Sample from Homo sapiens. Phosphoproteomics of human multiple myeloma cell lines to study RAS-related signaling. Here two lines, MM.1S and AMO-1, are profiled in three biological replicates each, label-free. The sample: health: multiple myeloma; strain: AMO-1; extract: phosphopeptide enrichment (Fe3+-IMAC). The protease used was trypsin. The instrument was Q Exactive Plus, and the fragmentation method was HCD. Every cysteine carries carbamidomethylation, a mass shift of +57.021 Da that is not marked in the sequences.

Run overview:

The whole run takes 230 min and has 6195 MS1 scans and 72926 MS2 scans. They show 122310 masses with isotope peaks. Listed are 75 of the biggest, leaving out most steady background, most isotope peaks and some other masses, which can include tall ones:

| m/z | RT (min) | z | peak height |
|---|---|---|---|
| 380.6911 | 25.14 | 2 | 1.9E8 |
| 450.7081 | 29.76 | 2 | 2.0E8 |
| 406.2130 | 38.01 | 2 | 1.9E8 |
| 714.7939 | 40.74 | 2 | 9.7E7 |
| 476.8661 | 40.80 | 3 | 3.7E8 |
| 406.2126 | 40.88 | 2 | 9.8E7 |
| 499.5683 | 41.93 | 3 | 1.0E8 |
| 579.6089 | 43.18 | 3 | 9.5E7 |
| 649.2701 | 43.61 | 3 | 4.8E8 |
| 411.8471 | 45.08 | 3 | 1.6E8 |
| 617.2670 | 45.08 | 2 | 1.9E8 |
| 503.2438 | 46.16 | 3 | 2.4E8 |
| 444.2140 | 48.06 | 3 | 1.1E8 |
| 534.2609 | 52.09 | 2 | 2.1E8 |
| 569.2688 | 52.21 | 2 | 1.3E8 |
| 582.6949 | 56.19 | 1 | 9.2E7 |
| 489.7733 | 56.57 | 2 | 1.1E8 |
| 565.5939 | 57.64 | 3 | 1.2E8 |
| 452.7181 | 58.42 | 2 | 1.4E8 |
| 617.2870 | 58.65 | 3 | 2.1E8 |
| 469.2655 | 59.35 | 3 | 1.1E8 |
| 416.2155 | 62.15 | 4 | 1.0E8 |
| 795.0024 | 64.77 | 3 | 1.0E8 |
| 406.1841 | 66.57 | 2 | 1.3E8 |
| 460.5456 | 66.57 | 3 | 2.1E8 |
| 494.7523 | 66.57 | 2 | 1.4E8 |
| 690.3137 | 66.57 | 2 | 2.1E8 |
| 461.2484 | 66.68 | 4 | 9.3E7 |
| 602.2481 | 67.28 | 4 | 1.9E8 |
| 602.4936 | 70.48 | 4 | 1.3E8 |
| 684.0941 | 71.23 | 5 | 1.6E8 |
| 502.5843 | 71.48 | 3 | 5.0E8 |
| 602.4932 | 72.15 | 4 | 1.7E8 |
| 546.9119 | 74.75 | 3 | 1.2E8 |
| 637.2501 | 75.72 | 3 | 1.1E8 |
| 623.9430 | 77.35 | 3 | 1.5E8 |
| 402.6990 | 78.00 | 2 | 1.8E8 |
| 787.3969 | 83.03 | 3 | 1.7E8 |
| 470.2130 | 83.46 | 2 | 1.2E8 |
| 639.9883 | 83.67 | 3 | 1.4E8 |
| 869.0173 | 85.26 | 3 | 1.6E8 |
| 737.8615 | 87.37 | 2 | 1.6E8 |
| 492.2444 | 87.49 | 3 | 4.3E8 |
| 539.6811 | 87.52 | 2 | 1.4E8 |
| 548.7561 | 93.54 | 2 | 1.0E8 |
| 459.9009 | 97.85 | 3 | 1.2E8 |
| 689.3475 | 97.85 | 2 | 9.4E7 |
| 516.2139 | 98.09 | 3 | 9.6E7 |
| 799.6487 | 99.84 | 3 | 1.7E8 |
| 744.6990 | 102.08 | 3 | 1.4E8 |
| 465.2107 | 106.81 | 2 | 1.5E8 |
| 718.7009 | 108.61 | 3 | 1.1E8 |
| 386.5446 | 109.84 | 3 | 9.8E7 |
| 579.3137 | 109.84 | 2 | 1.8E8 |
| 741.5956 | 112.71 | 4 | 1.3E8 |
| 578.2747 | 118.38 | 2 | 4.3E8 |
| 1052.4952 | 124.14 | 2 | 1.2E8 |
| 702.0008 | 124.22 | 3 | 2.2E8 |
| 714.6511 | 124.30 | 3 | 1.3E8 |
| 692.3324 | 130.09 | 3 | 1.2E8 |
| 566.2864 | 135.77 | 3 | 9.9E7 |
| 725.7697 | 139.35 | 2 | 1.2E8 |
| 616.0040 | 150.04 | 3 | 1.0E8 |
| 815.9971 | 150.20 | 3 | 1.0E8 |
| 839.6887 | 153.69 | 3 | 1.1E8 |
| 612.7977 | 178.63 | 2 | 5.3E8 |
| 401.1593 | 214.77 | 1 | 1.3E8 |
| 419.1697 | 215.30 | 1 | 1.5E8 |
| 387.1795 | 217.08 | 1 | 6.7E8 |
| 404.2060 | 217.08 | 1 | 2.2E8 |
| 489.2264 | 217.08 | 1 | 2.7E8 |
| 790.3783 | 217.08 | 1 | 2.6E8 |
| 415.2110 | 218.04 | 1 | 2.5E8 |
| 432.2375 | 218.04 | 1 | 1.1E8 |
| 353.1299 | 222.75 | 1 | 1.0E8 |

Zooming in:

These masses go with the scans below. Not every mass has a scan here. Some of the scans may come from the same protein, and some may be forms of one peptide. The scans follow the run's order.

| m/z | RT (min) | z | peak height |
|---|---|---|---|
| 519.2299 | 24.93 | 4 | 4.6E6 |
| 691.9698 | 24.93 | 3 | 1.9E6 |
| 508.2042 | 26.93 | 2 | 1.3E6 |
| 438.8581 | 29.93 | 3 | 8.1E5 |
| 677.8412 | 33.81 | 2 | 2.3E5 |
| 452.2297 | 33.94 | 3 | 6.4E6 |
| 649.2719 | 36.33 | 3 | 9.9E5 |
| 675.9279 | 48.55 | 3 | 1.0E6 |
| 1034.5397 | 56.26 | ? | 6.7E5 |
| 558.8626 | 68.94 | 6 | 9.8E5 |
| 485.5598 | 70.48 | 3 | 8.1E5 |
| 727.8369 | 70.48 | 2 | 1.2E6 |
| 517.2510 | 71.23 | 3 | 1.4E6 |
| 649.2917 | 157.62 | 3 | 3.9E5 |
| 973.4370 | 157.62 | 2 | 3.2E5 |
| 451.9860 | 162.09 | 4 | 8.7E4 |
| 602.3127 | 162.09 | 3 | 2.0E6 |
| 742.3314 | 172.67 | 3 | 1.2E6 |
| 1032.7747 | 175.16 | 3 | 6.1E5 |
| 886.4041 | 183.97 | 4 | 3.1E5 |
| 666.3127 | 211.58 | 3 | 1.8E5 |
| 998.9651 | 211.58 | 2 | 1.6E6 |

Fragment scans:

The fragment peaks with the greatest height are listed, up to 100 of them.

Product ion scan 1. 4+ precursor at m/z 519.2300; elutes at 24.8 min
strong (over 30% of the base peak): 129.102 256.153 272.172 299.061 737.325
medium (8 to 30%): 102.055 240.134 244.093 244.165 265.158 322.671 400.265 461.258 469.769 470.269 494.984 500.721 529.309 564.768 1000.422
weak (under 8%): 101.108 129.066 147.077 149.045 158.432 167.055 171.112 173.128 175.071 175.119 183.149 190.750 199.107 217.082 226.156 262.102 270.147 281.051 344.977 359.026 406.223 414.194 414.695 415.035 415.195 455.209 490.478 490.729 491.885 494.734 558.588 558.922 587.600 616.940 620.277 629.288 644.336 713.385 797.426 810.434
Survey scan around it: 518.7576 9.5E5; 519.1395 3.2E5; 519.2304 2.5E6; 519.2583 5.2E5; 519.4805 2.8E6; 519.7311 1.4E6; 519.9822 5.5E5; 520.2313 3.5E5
Top candidate: KSSSISEEKGDS(ph)DDEKPR, probability 0.99
Assignments: 101.108 a1, 102.055 immonium E, 175.119 y1, 199.107 b2-NH3, 244.093 internal SSS-H2O, 256.153 y4-H2O++, 262.102 internal SSS, 265.158 y4++, 272.172 y2, 322.671 y5++, 400.265 y3, 414.695 y7-H3PO4++, 415.195 y7-H3PO4++ 13C, 494.734 precursor-H3PO4++++, 500.721 y9-H3PO4++, 529.309 y4, 564.768 y10-H3PO4++, 629.288 y11-H3PO4++, 644.336 y5, 737.325 y13-H3PO4++

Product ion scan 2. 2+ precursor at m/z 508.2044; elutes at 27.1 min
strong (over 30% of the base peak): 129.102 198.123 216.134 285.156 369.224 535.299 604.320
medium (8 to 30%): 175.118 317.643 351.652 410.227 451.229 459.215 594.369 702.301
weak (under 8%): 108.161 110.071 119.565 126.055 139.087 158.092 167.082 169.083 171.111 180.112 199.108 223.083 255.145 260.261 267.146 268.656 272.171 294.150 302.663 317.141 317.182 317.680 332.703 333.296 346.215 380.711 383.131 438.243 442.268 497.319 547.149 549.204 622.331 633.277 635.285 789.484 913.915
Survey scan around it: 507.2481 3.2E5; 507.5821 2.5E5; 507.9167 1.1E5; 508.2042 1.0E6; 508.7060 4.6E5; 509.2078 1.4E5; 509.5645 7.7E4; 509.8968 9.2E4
Top candidate: SKS(ph)PS(ph)PPR, probability 0.99
Assignments: 158.092 y1-NH3, 175.118 y1, 198.123 b2-H2O, 199.108 b2-NH3, 216.134 b2, 255.145 y2-NH3, 272.171 y2, 285.156 b3-H3PO4, 317.141 y5++, 351.652 y6-H3PO4++, 369.224 y3, 383.131 b3, 438.243 y4-H3PO4, 459.215 precursor-H3PO4++, 535.299 y5-H3PO4, 549.204 b5-H3PO4, 633.277 y5, 702.301 y6-H3PO4

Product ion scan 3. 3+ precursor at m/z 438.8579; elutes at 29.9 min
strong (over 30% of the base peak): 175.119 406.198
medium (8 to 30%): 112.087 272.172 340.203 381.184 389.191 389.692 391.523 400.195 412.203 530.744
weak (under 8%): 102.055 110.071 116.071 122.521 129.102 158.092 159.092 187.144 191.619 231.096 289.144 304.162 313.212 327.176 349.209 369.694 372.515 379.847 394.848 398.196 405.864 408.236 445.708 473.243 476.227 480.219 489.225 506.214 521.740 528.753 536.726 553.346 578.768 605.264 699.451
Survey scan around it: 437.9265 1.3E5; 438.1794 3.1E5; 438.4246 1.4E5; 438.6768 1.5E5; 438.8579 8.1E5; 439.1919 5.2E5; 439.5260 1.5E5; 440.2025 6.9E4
Top candidate: TRS(ph)EREWDR, probability 0.70; alternatively T(ph)RSEREWDR, probability 0.30
Localization is not certain.
Assignments (top candidate): 102.055 immonium E, 112.087 immonium R-NH3, 158.092 y1-NH3, 159.092 immonium W, 175.119 y1, 327.176 b3-H3PO4, 381.184 y5++, 406.198 precursor-H3PO4+++, 445.708 y6++, 476.227 y3, 480.219 y7-H3PO4++, 521.740 b8-H3PO4++, 605.264 y4

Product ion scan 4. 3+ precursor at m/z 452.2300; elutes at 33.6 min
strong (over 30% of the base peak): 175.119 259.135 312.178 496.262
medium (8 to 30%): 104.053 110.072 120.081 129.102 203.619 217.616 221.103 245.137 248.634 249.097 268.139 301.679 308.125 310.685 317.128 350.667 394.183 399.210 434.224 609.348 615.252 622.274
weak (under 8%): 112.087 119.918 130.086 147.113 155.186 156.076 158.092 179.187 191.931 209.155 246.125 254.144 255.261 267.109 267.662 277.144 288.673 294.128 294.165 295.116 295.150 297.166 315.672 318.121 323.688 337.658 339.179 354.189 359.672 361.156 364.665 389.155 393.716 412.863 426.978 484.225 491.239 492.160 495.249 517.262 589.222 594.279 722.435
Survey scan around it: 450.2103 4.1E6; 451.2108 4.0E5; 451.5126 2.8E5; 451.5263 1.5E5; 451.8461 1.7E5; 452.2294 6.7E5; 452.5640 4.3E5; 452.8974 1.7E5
Top candidate: RAS(ph)HTLLPSHR, probability 0.98
Assignments: 110.072 immonium H, 112.087 immonium R-NH3, 158.092 y1-NH3, 175.119 y1, 217.616 b4-H3PO4++, 248.634 y4++, 268.139 b5-H3PO4++, 294.165 y2-H2O, 295.150 y2-NH3, 297.166 b3-H3PO4, 308.125 b5-H2O++, 312.178 y2, 317.128 b5++, 364.665 b6-H2O++, 399.210 y3, 434.224 b4-H3PO4, 496.262 y4, 609.348 y5, 722.435 y6

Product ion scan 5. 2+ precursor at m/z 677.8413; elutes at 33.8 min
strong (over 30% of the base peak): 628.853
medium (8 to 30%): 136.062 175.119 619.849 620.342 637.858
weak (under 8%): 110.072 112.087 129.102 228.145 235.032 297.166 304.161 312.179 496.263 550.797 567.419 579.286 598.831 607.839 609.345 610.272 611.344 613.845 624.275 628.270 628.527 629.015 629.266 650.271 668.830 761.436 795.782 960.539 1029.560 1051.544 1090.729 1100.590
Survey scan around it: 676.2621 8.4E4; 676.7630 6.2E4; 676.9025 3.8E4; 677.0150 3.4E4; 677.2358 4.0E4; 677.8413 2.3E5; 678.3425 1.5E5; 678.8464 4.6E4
The same neutral mass as scan 4, in a different charge state and at about the same time. The peaks in common include that scan's y1, y2, y4 and y5.
Top candidate: RAS(ph)HTLLPSHR, probability 0.99
Assignments: 110.072 immonium H, 112.087 immonium R-NH3, 175.119 y1, 228.145 b2, 297.166 b3-H3PO4, 312.179 y2, 496.263 y4, 550.797 y10-H3PO4++, 609.345 y5, 628.853 precursor-H3PO4++, 668.830 precursor-H2O++, 761.436 b7-H3PO4, 960.539 y8, 1029.560 y9-H3PO4, 1100.590 y10-H3PO4

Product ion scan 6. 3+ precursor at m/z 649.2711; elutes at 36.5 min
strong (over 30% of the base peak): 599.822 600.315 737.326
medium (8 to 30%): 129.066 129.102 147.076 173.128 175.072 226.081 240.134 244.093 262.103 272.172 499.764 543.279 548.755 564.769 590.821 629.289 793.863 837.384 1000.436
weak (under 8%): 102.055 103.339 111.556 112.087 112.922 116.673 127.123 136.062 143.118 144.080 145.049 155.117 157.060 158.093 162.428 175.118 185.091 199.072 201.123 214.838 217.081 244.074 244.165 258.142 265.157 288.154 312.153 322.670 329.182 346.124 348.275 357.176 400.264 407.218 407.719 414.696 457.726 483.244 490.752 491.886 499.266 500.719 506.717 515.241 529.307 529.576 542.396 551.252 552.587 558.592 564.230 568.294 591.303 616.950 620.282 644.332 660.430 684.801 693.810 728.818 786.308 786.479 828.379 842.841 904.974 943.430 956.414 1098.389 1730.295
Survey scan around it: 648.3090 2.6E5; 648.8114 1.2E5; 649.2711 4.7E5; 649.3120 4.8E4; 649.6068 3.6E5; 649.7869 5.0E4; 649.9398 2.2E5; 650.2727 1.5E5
Against scan 1, this peptide measures about 128.10 Da lighter. Shared peaks include scan 1's y1, y2, y3, y4, y4++, y5 and y5++.
Top candidate: SSSISEEKGDS(ph)DDEKPR, probability 0.99
Assignments: 102.055 immonium E, 112.087 immonium R-NH3, 147.076 a2, 157.060 b2-H2O, 158.093 y1-NH3, 175.072 b2, 175.118 y1, 244.093 b3-H2O, 262.103 b3, 265.157 y4++, 272.172 y2, 288.154 internal SSI, 322.670 y5++, 346.124 internal SEE, 357.176 b4-H2O, 400.264 y3, 414.696 y7-H3PO4++, 500.719 y9-H3PO4++, 529.307 y4, 564.769 y10-H3PO4++, 629.289 y11-H3PO4++, 644.332 y5, 693.810 y12-H3PO4++, 737.326 y13-H3PO4++, 786.308 y13++, 793.863 y14-H3PO4++, 828.379 y7-H3PO4, 837.384 y15-H3PO4++, 842.841 y14++, 1000.436 y9-H3PO4, 1098.389 y9

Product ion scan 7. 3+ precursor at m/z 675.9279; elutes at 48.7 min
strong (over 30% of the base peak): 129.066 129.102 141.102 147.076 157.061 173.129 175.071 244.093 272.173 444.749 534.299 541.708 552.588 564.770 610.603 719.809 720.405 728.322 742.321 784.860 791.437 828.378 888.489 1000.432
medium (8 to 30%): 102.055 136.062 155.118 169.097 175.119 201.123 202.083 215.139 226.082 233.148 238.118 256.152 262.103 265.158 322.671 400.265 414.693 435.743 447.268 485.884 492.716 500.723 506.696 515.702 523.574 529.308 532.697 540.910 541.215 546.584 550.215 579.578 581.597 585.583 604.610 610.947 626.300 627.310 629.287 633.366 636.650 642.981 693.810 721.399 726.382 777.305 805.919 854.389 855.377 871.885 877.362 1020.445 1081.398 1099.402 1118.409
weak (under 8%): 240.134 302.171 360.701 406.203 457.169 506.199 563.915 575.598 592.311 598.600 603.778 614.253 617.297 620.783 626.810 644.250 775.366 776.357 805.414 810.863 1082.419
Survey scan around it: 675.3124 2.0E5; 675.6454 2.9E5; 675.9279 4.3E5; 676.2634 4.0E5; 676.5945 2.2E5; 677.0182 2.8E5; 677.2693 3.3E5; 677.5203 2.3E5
Compared with scan 6, the neutral mass is about 79.97 Da heavier. The peaks in common include scan 6's b2, b3, y1, y2, y3, y4, y4++ and y5++.
Top candidate: SSSIS(ph)EEKGDS(ph)DDEKPR, probability 0.98
Assignments: 102.055 immonium E, 147.076 a2, 157.061 b2-H2O, 175.071 b2, 175.119 y1, 244.093 b3-H2O, 256.152 y4-H2O++, 262.103 b3, 265.158 y4++, 272.173 y2, 322.671 y5++, 400.265 y3, 414.693 y7-H3PO4++, 500.723 y9-H3PO4++, 529.308 y4, 541.708 b10-H2O++, 564.770 y10-H3PO4++, 627.310 y5-NH3, 629.287 y11-H3PO4++, 693.810 y12-H3PO4++, 777.305 y13-H3PO4++, 828.378 y7-H3PO4, 877.362 y15-H3PO4++, 1000.432 y9-H3PO4

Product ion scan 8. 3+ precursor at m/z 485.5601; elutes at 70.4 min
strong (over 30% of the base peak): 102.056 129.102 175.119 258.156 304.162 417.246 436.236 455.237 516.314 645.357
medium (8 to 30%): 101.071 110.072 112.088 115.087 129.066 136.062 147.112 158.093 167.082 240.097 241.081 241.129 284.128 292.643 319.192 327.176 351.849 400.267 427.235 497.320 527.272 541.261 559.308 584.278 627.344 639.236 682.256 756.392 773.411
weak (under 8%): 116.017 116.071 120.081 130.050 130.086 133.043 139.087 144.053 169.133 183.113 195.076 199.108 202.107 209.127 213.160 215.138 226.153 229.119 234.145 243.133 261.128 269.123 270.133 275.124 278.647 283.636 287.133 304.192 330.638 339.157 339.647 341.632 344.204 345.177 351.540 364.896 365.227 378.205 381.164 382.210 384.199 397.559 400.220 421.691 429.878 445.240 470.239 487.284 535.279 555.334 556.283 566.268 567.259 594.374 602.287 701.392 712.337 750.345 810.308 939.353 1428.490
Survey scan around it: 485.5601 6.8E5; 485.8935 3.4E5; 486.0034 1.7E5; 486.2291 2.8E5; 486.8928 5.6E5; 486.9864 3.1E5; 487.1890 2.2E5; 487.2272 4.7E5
Top candidate: TRS(ph)QEQEVLER, probability 0.99
Assignments: 101.071 immonium Q, 102.056 immonium E, 112.088 immonium R-NH3, 158.093 y1-NH3, 175.119 y1, 209.127 y3++, 213.160 internal VL, 215.138 internal LE-CO, 229.119 internal EV, 241.129 b2-NH3, 243.133 internal LE, 258.156 b2, 287.133 y2-NH3, 292.643 b5-H3PO4++, 304.162 y2, 327.176 b3-H3PO4, 341.632 b5++, 378.205 y6-H2O++, 400.220 y3-NH3, 417.246 y3, 455.237 b4-H3PO4, 516.314 y4, 527.272 b9-H3PO4++, 584.278 b5-H3PO4, 627.344 y5-H2O, 645.357 y5, 682.256 b5, 712.337 b6-H3PO4, 756.392 y6-NH3, 773.411 y6, 810.308 b6, 939.353 b7

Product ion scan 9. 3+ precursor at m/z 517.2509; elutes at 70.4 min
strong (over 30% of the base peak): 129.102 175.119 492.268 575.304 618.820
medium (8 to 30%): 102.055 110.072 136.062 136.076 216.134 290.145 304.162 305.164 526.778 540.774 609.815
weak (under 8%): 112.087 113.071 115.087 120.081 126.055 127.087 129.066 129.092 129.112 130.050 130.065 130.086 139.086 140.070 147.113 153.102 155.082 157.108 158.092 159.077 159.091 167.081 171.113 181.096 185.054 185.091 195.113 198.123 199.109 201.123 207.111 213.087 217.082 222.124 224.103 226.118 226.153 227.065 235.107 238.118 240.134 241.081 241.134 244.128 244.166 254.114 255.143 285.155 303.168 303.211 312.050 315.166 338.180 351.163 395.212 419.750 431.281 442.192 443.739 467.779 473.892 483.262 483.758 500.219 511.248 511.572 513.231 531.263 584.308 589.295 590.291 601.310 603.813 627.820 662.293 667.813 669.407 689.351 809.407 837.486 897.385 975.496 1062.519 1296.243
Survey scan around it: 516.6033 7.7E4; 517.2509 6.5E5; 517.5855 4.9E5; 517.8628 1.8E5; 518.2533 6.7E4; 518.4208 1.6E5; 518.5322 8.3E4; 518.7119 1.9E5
Top candidate: SKSPS(ph)PPRLTEDR, probability 0.99
Assignments: 102.055 immonium E, 112.087 immonium R-NH3, 129.112 immonium R, 157.108 y1-H2O, 158.092 y1-NH3, 175.119 y1, 198.123 b2-H2O, 199.109 b2-NH3, 216.134 b2, 285.155 b3-H2O, 290.145 y2, 303.168 b3, 395.212 y6++, 443.739 y7++, 483.262 y8-H2O++, 483.758 y8-NH3++, 492.268 y8++, 511.248 precursor-H2O+++, 511.572 precursor-NH3+++, 526.778 y9-H3PO4++, 575.304 y10-H3PO4++, 618.820 y11-H3PO4++, 667.813 y11++

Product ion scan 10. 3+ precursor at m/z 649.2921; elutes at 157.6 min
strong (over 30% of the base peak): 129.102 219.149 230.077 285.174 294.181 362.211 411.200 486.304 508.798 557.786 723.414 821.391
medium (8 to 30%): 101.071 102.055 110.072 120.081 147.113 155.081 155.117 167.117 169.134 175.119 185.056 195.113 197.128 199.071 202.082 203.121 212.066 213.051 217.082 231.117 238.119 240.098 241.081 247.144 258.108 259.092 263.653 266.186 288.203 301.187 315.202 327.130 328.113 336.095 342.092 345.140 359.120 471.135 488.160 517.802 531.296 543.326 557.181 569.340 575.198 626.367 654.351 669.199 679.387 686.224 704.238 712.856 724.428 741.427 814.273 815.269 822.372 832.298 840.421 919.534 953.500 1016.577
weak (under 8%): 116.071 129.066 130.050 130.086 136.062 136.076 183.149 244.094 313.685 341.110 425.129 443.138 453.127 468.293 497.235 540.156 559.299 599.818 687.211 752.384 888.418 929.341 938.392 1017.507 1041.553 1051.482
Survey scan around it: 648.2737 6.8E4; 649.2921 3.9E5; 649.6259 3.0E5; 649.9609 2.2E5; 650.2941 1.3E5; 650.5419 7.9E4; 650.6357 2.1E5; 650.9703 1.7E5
Top candidate: DNEESEQPPVPGT(ph)PTLR, probability 0.99
Assignments: 101.071 immonium Q, 102.055 immonium E, 155.081 internal PG, 167.117 internal PP-CO, 169.134 internal PV-CO, 175.119 y1, 195.113 internal PP, 197.128 internal PV, 199.071 internal ES-H2O, 202.082 a2, 212.066 b2-H2O, 213.051 b2-NH3, 217.082 internal ES, 230.077 b2, 240.098 internal EQ-H2O, 241.081 internal EE-H2O, 244.094 internal NE, 258.108 internal EQ, 259.092 internal EE, 285.174 y5-H3PO4++, 288.203 y2, 294.181 internal PPV, 313.685 y6-H3PO4++, 327.130 internal SEQ-H2O, 336.095 internal PGT(ph), 341.110 b3-H2O, 342.092 b3-NH3, 345.140 internal SEQ, 359.120 b3, 362.211 y7-H3PO4++, 411.200 y7++, 468.293 y4-H2O, 471.135 b4-NH3, 486.304 y4, 488.160 b4, 508.798 y10-H3PO4++, 557.181 b5-H2O, 557.786 y10++, 569.340 y5-H3PO4, 575.198 b5, 626.367 y6-H3PO4, 686.224 b6-H2O, 687.211 b6-NH3, 704.238 b6, 723.414 y7-H3PO4, 815.269 b7-NH3, 821.391 y7, 832.298 b7, 919.534 y9-H3PO4, 929.341 b8, 1017.507 y9

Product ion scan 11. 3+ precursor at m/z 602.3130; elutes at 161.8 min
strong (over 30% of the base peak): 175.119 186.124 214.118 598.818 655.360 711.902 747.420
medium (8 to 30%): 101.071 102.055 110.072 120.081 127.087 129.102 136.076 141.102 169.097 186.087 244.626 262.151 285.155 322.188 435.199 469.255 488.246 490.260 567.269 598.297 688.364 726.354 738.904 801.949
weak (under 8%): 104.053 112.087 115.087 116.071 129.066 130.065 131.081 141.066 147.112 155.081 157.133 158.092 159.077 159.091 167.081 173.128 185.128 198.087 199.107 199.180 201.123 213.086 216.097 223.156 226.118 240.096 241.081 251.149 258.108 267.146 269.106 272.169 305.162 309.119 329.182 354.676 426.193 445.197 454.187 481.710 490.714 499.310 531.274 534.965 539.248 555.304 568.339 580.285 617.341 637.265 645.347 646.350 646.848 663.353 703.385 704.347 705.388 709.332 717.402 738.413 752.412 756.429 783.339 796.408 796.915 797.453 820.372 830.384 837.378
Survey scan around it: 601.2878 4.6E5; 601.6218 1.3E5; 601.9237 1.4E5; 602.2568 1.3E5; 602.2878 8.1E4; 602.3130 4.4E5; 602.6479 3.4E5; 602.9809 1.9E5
Top candidate: NVALLSQLYHS(ph)PARR, probability 0.95
Assignments: 101.071 immonium Q, 110.072 immonium H, 112.087 immonium R-NH3, 136.076 immonium Y, 141.102 internal PA-CO, 157.133 internal AL-CO, 158.092 y1-NH3, 169.097 internal PA, 173.128 internal LS-CO, 175.119 y1, 185.128 internal AL, 186.124 a2, 198.087 internal SQ-H2O, 201.123 internal LS, 214.118 b2, 216.097 internal SQ, 267.146 b3-H2O, 285.155 b3, 329.182 internal LSQ, 499.310 y4, 531.274 y13+++, 555.304 y9-H3PO4++, 598.818 y10-H3PO4++, 655.360 y11-H3PO4++, 704.347 y11++, 705.388 y6-H3PO4, 711.902 y12-H3PO4++, 747.420 y13-H3PO4++, 796.408 y13++, 796.915 y13++ 13C

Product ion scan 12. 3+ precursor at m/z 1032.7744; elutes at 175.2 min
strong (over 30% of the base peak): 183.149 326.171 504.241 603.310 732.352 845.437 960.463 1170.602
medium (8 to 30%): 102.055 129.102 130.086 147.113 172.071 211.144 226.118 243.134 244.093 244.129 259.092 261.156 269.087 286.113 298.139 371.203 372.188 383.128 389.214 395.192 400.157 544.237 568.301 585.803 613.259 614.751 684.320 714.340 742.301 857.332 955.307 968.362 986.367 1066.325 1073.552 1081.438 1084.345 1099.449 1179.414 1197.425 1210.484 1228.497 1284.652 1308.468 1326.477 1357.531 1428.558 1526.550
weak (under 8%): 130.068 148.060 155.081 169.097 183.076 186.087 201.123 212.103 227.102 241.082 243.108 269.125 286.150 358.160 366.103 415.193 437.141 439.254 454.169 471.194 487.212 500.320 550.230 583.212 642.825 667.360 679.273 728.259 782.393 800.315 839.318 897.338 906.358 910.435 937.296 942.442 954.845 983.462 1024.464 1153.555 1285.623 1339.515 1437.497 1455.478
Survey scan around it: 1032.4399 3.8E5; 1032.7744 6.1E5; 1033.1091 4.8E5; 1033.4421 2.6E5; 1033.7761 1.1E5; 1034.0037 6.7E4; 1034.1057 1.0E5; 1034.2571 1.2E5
Top candidate: not identified

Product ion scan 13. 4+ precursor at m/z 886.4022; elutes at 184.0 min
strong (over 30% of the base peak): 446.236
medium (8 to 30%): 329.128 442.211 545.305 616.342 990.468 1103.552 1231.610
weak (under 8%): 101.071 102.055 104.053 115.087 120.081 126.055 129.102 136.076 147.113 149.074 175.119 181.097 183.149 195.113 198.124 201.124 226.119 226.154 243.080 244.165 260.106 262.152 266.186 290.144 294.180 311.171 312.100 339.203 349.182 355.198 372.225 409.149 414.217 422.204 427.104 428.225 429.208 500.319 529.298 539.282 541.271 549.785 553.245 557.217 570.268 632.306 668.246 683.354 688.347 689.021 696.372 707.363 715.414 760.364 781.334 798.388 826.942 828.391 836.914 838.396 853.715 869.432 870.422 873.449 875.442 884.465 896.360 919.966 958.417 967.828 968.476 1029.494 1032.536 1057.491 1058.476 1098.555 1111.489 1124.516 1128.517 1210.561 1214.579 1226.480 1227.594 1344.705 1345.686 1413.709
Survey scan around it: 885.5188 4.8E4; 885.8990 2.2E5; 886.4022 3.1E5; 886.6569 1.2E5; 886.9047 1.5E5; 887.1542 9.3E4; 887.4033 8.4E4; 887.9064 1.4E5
Top candidate: DSSTSY(ph)TETKDPSSGQEVATPPVPQLQVCEPK, probability 0.25; alternatively DSSTSYTETKDPSSGQEVAT(ph)PPVPQLQVCEPK, probability 0.15; alternatively DSSTS(ph)YTETKDPSSGQEVATPPVPQLQVCEPK, probability 0.10; alternatively DSS(ph)TSYTETKDPSSGQEVATPPVPQLQVCEPK, probability 0.10; alternatively other, probability 0.40
Localization is not certain.
Assignments (top candidate): 101.071 immonium Q, 102.055 immonium E, 129.102 y1-H2O, 136.076 immonium Y, 147.113 y1, 226.154 y2-H2O, 244.165 y2, 355.198 y3-H2O, 428.225 y7-H2O++, 541.271 y9-NH3++, 549.785 y9++, 632.306 y5, 696.372 y12++, 760.364 y6, 873.449 y7, 1032.536 y19++, 1098.555 y9

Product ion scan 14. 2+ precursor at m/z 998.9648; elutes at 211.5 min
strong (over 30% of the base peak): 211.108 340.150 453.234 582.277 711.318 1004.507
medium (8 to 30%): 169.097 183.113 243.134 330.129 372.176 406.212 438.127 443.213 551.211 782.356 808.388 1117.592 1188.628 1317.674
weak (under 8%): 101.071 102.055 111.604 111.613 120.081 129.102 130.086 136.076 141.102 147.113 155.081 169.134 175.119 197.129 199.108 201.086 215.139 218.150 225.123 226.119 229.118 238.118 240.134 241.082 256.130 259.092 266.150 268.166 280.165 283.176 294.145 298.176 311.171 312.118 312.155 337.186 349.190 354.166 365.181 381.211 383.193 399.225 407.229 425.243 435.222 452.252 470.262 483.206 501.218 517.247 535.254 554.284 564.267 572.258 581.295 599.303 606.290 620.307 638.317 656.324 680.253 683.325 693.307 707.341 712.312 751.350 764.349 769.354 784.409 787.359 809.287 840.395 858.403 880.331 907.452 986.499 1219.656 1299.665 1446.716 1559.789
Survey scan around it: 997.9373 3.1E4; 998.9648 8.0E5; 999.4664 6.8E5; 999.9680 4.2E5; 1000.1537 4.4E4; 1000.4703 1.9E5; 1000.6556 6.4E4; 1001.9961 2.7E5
Top candidate: (ac)-S(ph)VELEEALPVTTAEGMAK, probability 0.99
Assignments: 102.055 immonium E, 129.102 y1-H2O, 130.086 y1-NH3, 147.113 y1, 169.134 internal PV-CO, 197.129 internal PV, 201.086 internal EA, 211.108 b2-H3PO4, 215.139 internal EL-CO, 218.150 y2, 225.123 internal EL-H2O, 229.118 internal VE, 241.082 internal EE-H2O, 243.134 internal EL, 259.092 internal EE, 280.165 internal PVT-H2O, 298.176 internal PVT, 312.118 internal EEA-H2O, 330.129 internal EEA, 340.150 b3-H3PO4, 349.190 y3, 354.166 internal ELE-H2O, 372.176 internal ELE, 399.225 internal PVTT, 406.212 y4, 438.127 b3, 443.213 internal LEEA, 453.234 b4-H3PO4, 470.262 internal PVTTA, 501.218 internal ELEE, 517.247 y5-H2O, 535.254 y5, 551.211 b4, 582.277 b5-H3PO4, 599.303 internal PVTTAE, 606.290 y6, 680.253 b5, 707.341 y7, 711.318 b6-H3PO4, 782.356 b7-H3PO4, 808.388 y8, 880.331 b7, 907.452 y9, 986.499 y10-H2O, 1004.507 y10, 1117.592 y11, 1188.628 y12, 1299.665 y13-H2O, 1317.674 y13, 1446.716 y14, 1559.789 y15

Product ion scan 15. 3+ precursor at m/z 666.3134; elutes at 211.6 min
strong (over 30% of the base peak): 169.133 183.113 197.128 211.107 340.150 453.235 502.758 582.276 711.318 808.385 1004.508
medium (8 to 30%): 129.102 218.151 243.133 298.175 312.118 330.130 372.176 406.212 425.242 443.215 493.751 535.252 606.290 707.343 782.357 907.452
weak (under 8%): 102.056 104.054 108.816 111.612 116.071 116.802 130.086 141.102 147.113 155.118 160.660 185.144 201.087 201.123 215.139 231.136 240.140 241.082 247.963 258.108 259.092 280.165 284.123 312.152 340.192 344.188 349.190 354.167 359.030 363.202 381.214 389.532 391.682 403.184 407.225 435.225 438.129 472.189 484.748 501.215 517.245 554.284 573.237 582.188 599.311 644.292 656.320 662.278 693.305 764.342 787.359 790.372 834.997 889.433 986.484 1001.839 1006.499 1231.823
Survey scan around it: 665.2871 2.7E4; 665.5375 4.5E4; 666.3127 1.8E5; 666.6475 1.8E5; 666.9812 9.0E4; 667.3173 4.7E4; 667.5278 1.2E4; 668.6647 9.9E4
Same neutral mass as scan 14, at another charge and at about the same time. Recurring here: that scan's y3, y4, y5, y6, y7, y8, y9 and y10.
Top candidate: (ac)-S(ph)VELEEALPVTTAEGMAK, probability 0.99
Assignments: 102.056 immonium E, 104.054 immonium M, 129.102 y1-H2O, 130.086 y1-NH3, 147.113 y1, 169.133 internal PV-CO, 197.128 internal PV, 201.087 internal EA, 201.123 y2-NH3, 211.107 b2-H3PO4, 215.139 internal EL-CO, 218.151 y2, 241.082 internal EE-H2O, 243.133 internal EL, 258.108 internal AEG, 259.092 internal EE, 280.165 internal PVT-H2O, 298.175 internal PVT, 312.118 internal EEA-H2O, 330.130 internal EEA, 340.150 b3-H3PO4, 349.190 y3, 354.167 y7++, 372.176 internal ELE, 403.184 internal TTAE, 406.212 y4, 438.129 b3, 443.215 internal LEEA, 453.235 b4-H3PO4, 493.751 y10-H2O++, 502.758 y10++, 517.245 y5-H2O, 535.252 y5, 582.276 b5-H3PO4, 606.290 y6, 707.343 y7, 711.318 b6-H3PO4, 782.357 b7-H3PO4, 790.372 y8-H2O, 808.385 y8, 889.433 y9-H2O, 907.452 y9, 986.484 y10-H2O, 1004.508 y10

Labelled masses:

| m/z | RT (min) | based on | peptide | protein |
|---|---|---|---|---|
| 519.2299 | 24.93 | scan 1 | KSSSISEEKGDS(ph)DDEKPR | ACIN1 |
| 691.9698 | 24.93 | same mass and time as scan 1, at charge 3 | KSSSISEEKGDS(ph)DDEKPR | ACIN1 |
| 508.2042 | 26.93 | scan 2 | SKS(ph)PS(ph)PPR | ACIN1 |
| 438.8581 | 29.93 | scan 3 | TRS(ph)EREWDR (site uncertain) | ACIN1 |
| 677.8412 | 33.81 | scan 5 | RAS(ph)HTLLPSHR | ACIN1 |
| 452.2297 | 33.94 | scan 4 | RAS(ph)HTLLPSHR | ACIN1 |
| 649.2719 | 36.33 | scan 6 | SSSISEEKGDS(ph)DDEKPR | ACIN1 |
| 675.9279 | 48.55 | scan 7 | SSSIS(ph)EEKGDS(ph)DDEKPR | ACIN1 |
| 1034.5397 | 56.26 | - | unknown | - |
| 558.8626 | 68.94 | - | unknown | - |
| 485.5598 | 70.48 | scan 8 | TRS(ph)QEQEVLER | ACIN1 |
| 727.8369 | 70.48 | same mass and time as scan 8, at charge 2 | TRS(ph)QEQEVLER | ACIN1 |
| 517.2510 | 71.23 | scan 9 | SKSPS(ph)PPRLTEDR | ACIN1 |
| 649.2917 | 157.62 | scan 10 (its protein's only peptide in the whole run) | DNEESEQPPVPGT(ph)PTLR | ABCC4 (rests on one peptide) |
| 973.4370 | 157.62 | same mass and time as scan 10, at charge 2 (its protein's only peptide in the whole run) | DNEESEQPPVPGT(ph)PTLR | ABCC4 (rests on one peptide) |
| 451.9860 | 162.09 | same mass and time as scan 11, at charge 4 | NVALLSQLYHS(ph)PARR | ELAVL1 |
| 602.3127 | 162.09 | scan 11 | NVALLSQLYHS(ph)PARR | ELAVL1 |
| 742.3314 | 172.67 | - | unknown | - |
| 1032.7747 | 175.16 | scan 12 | unknown | - |
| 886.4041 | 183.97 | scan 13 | DSSTSY(ph)TETKDPSSGQEVATPPVPQLQVCEPK (only a guess) | ACIN1, if the peptide is right |
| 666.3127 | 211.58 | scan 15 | (ac)-S(ph)VELEEALPVTTAEGMAK | H1-10 |
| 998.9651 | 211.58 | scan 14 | (ac)-S(ph)VELEEALPVTTAEGMAK | H1-10 |

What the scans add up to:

- Scans 1, 2, 3, 4, 5, 6, 7, 8 and 9: 7 peptides of Apoptotic chromatin condensation inducer in the nucleus (ACIN1, Q9UKV3). These scans cover residues 205-222, 326-336, 384-396, 559-569 and 1159-1167 of its 1341 residues. Scan 13 may belong here too.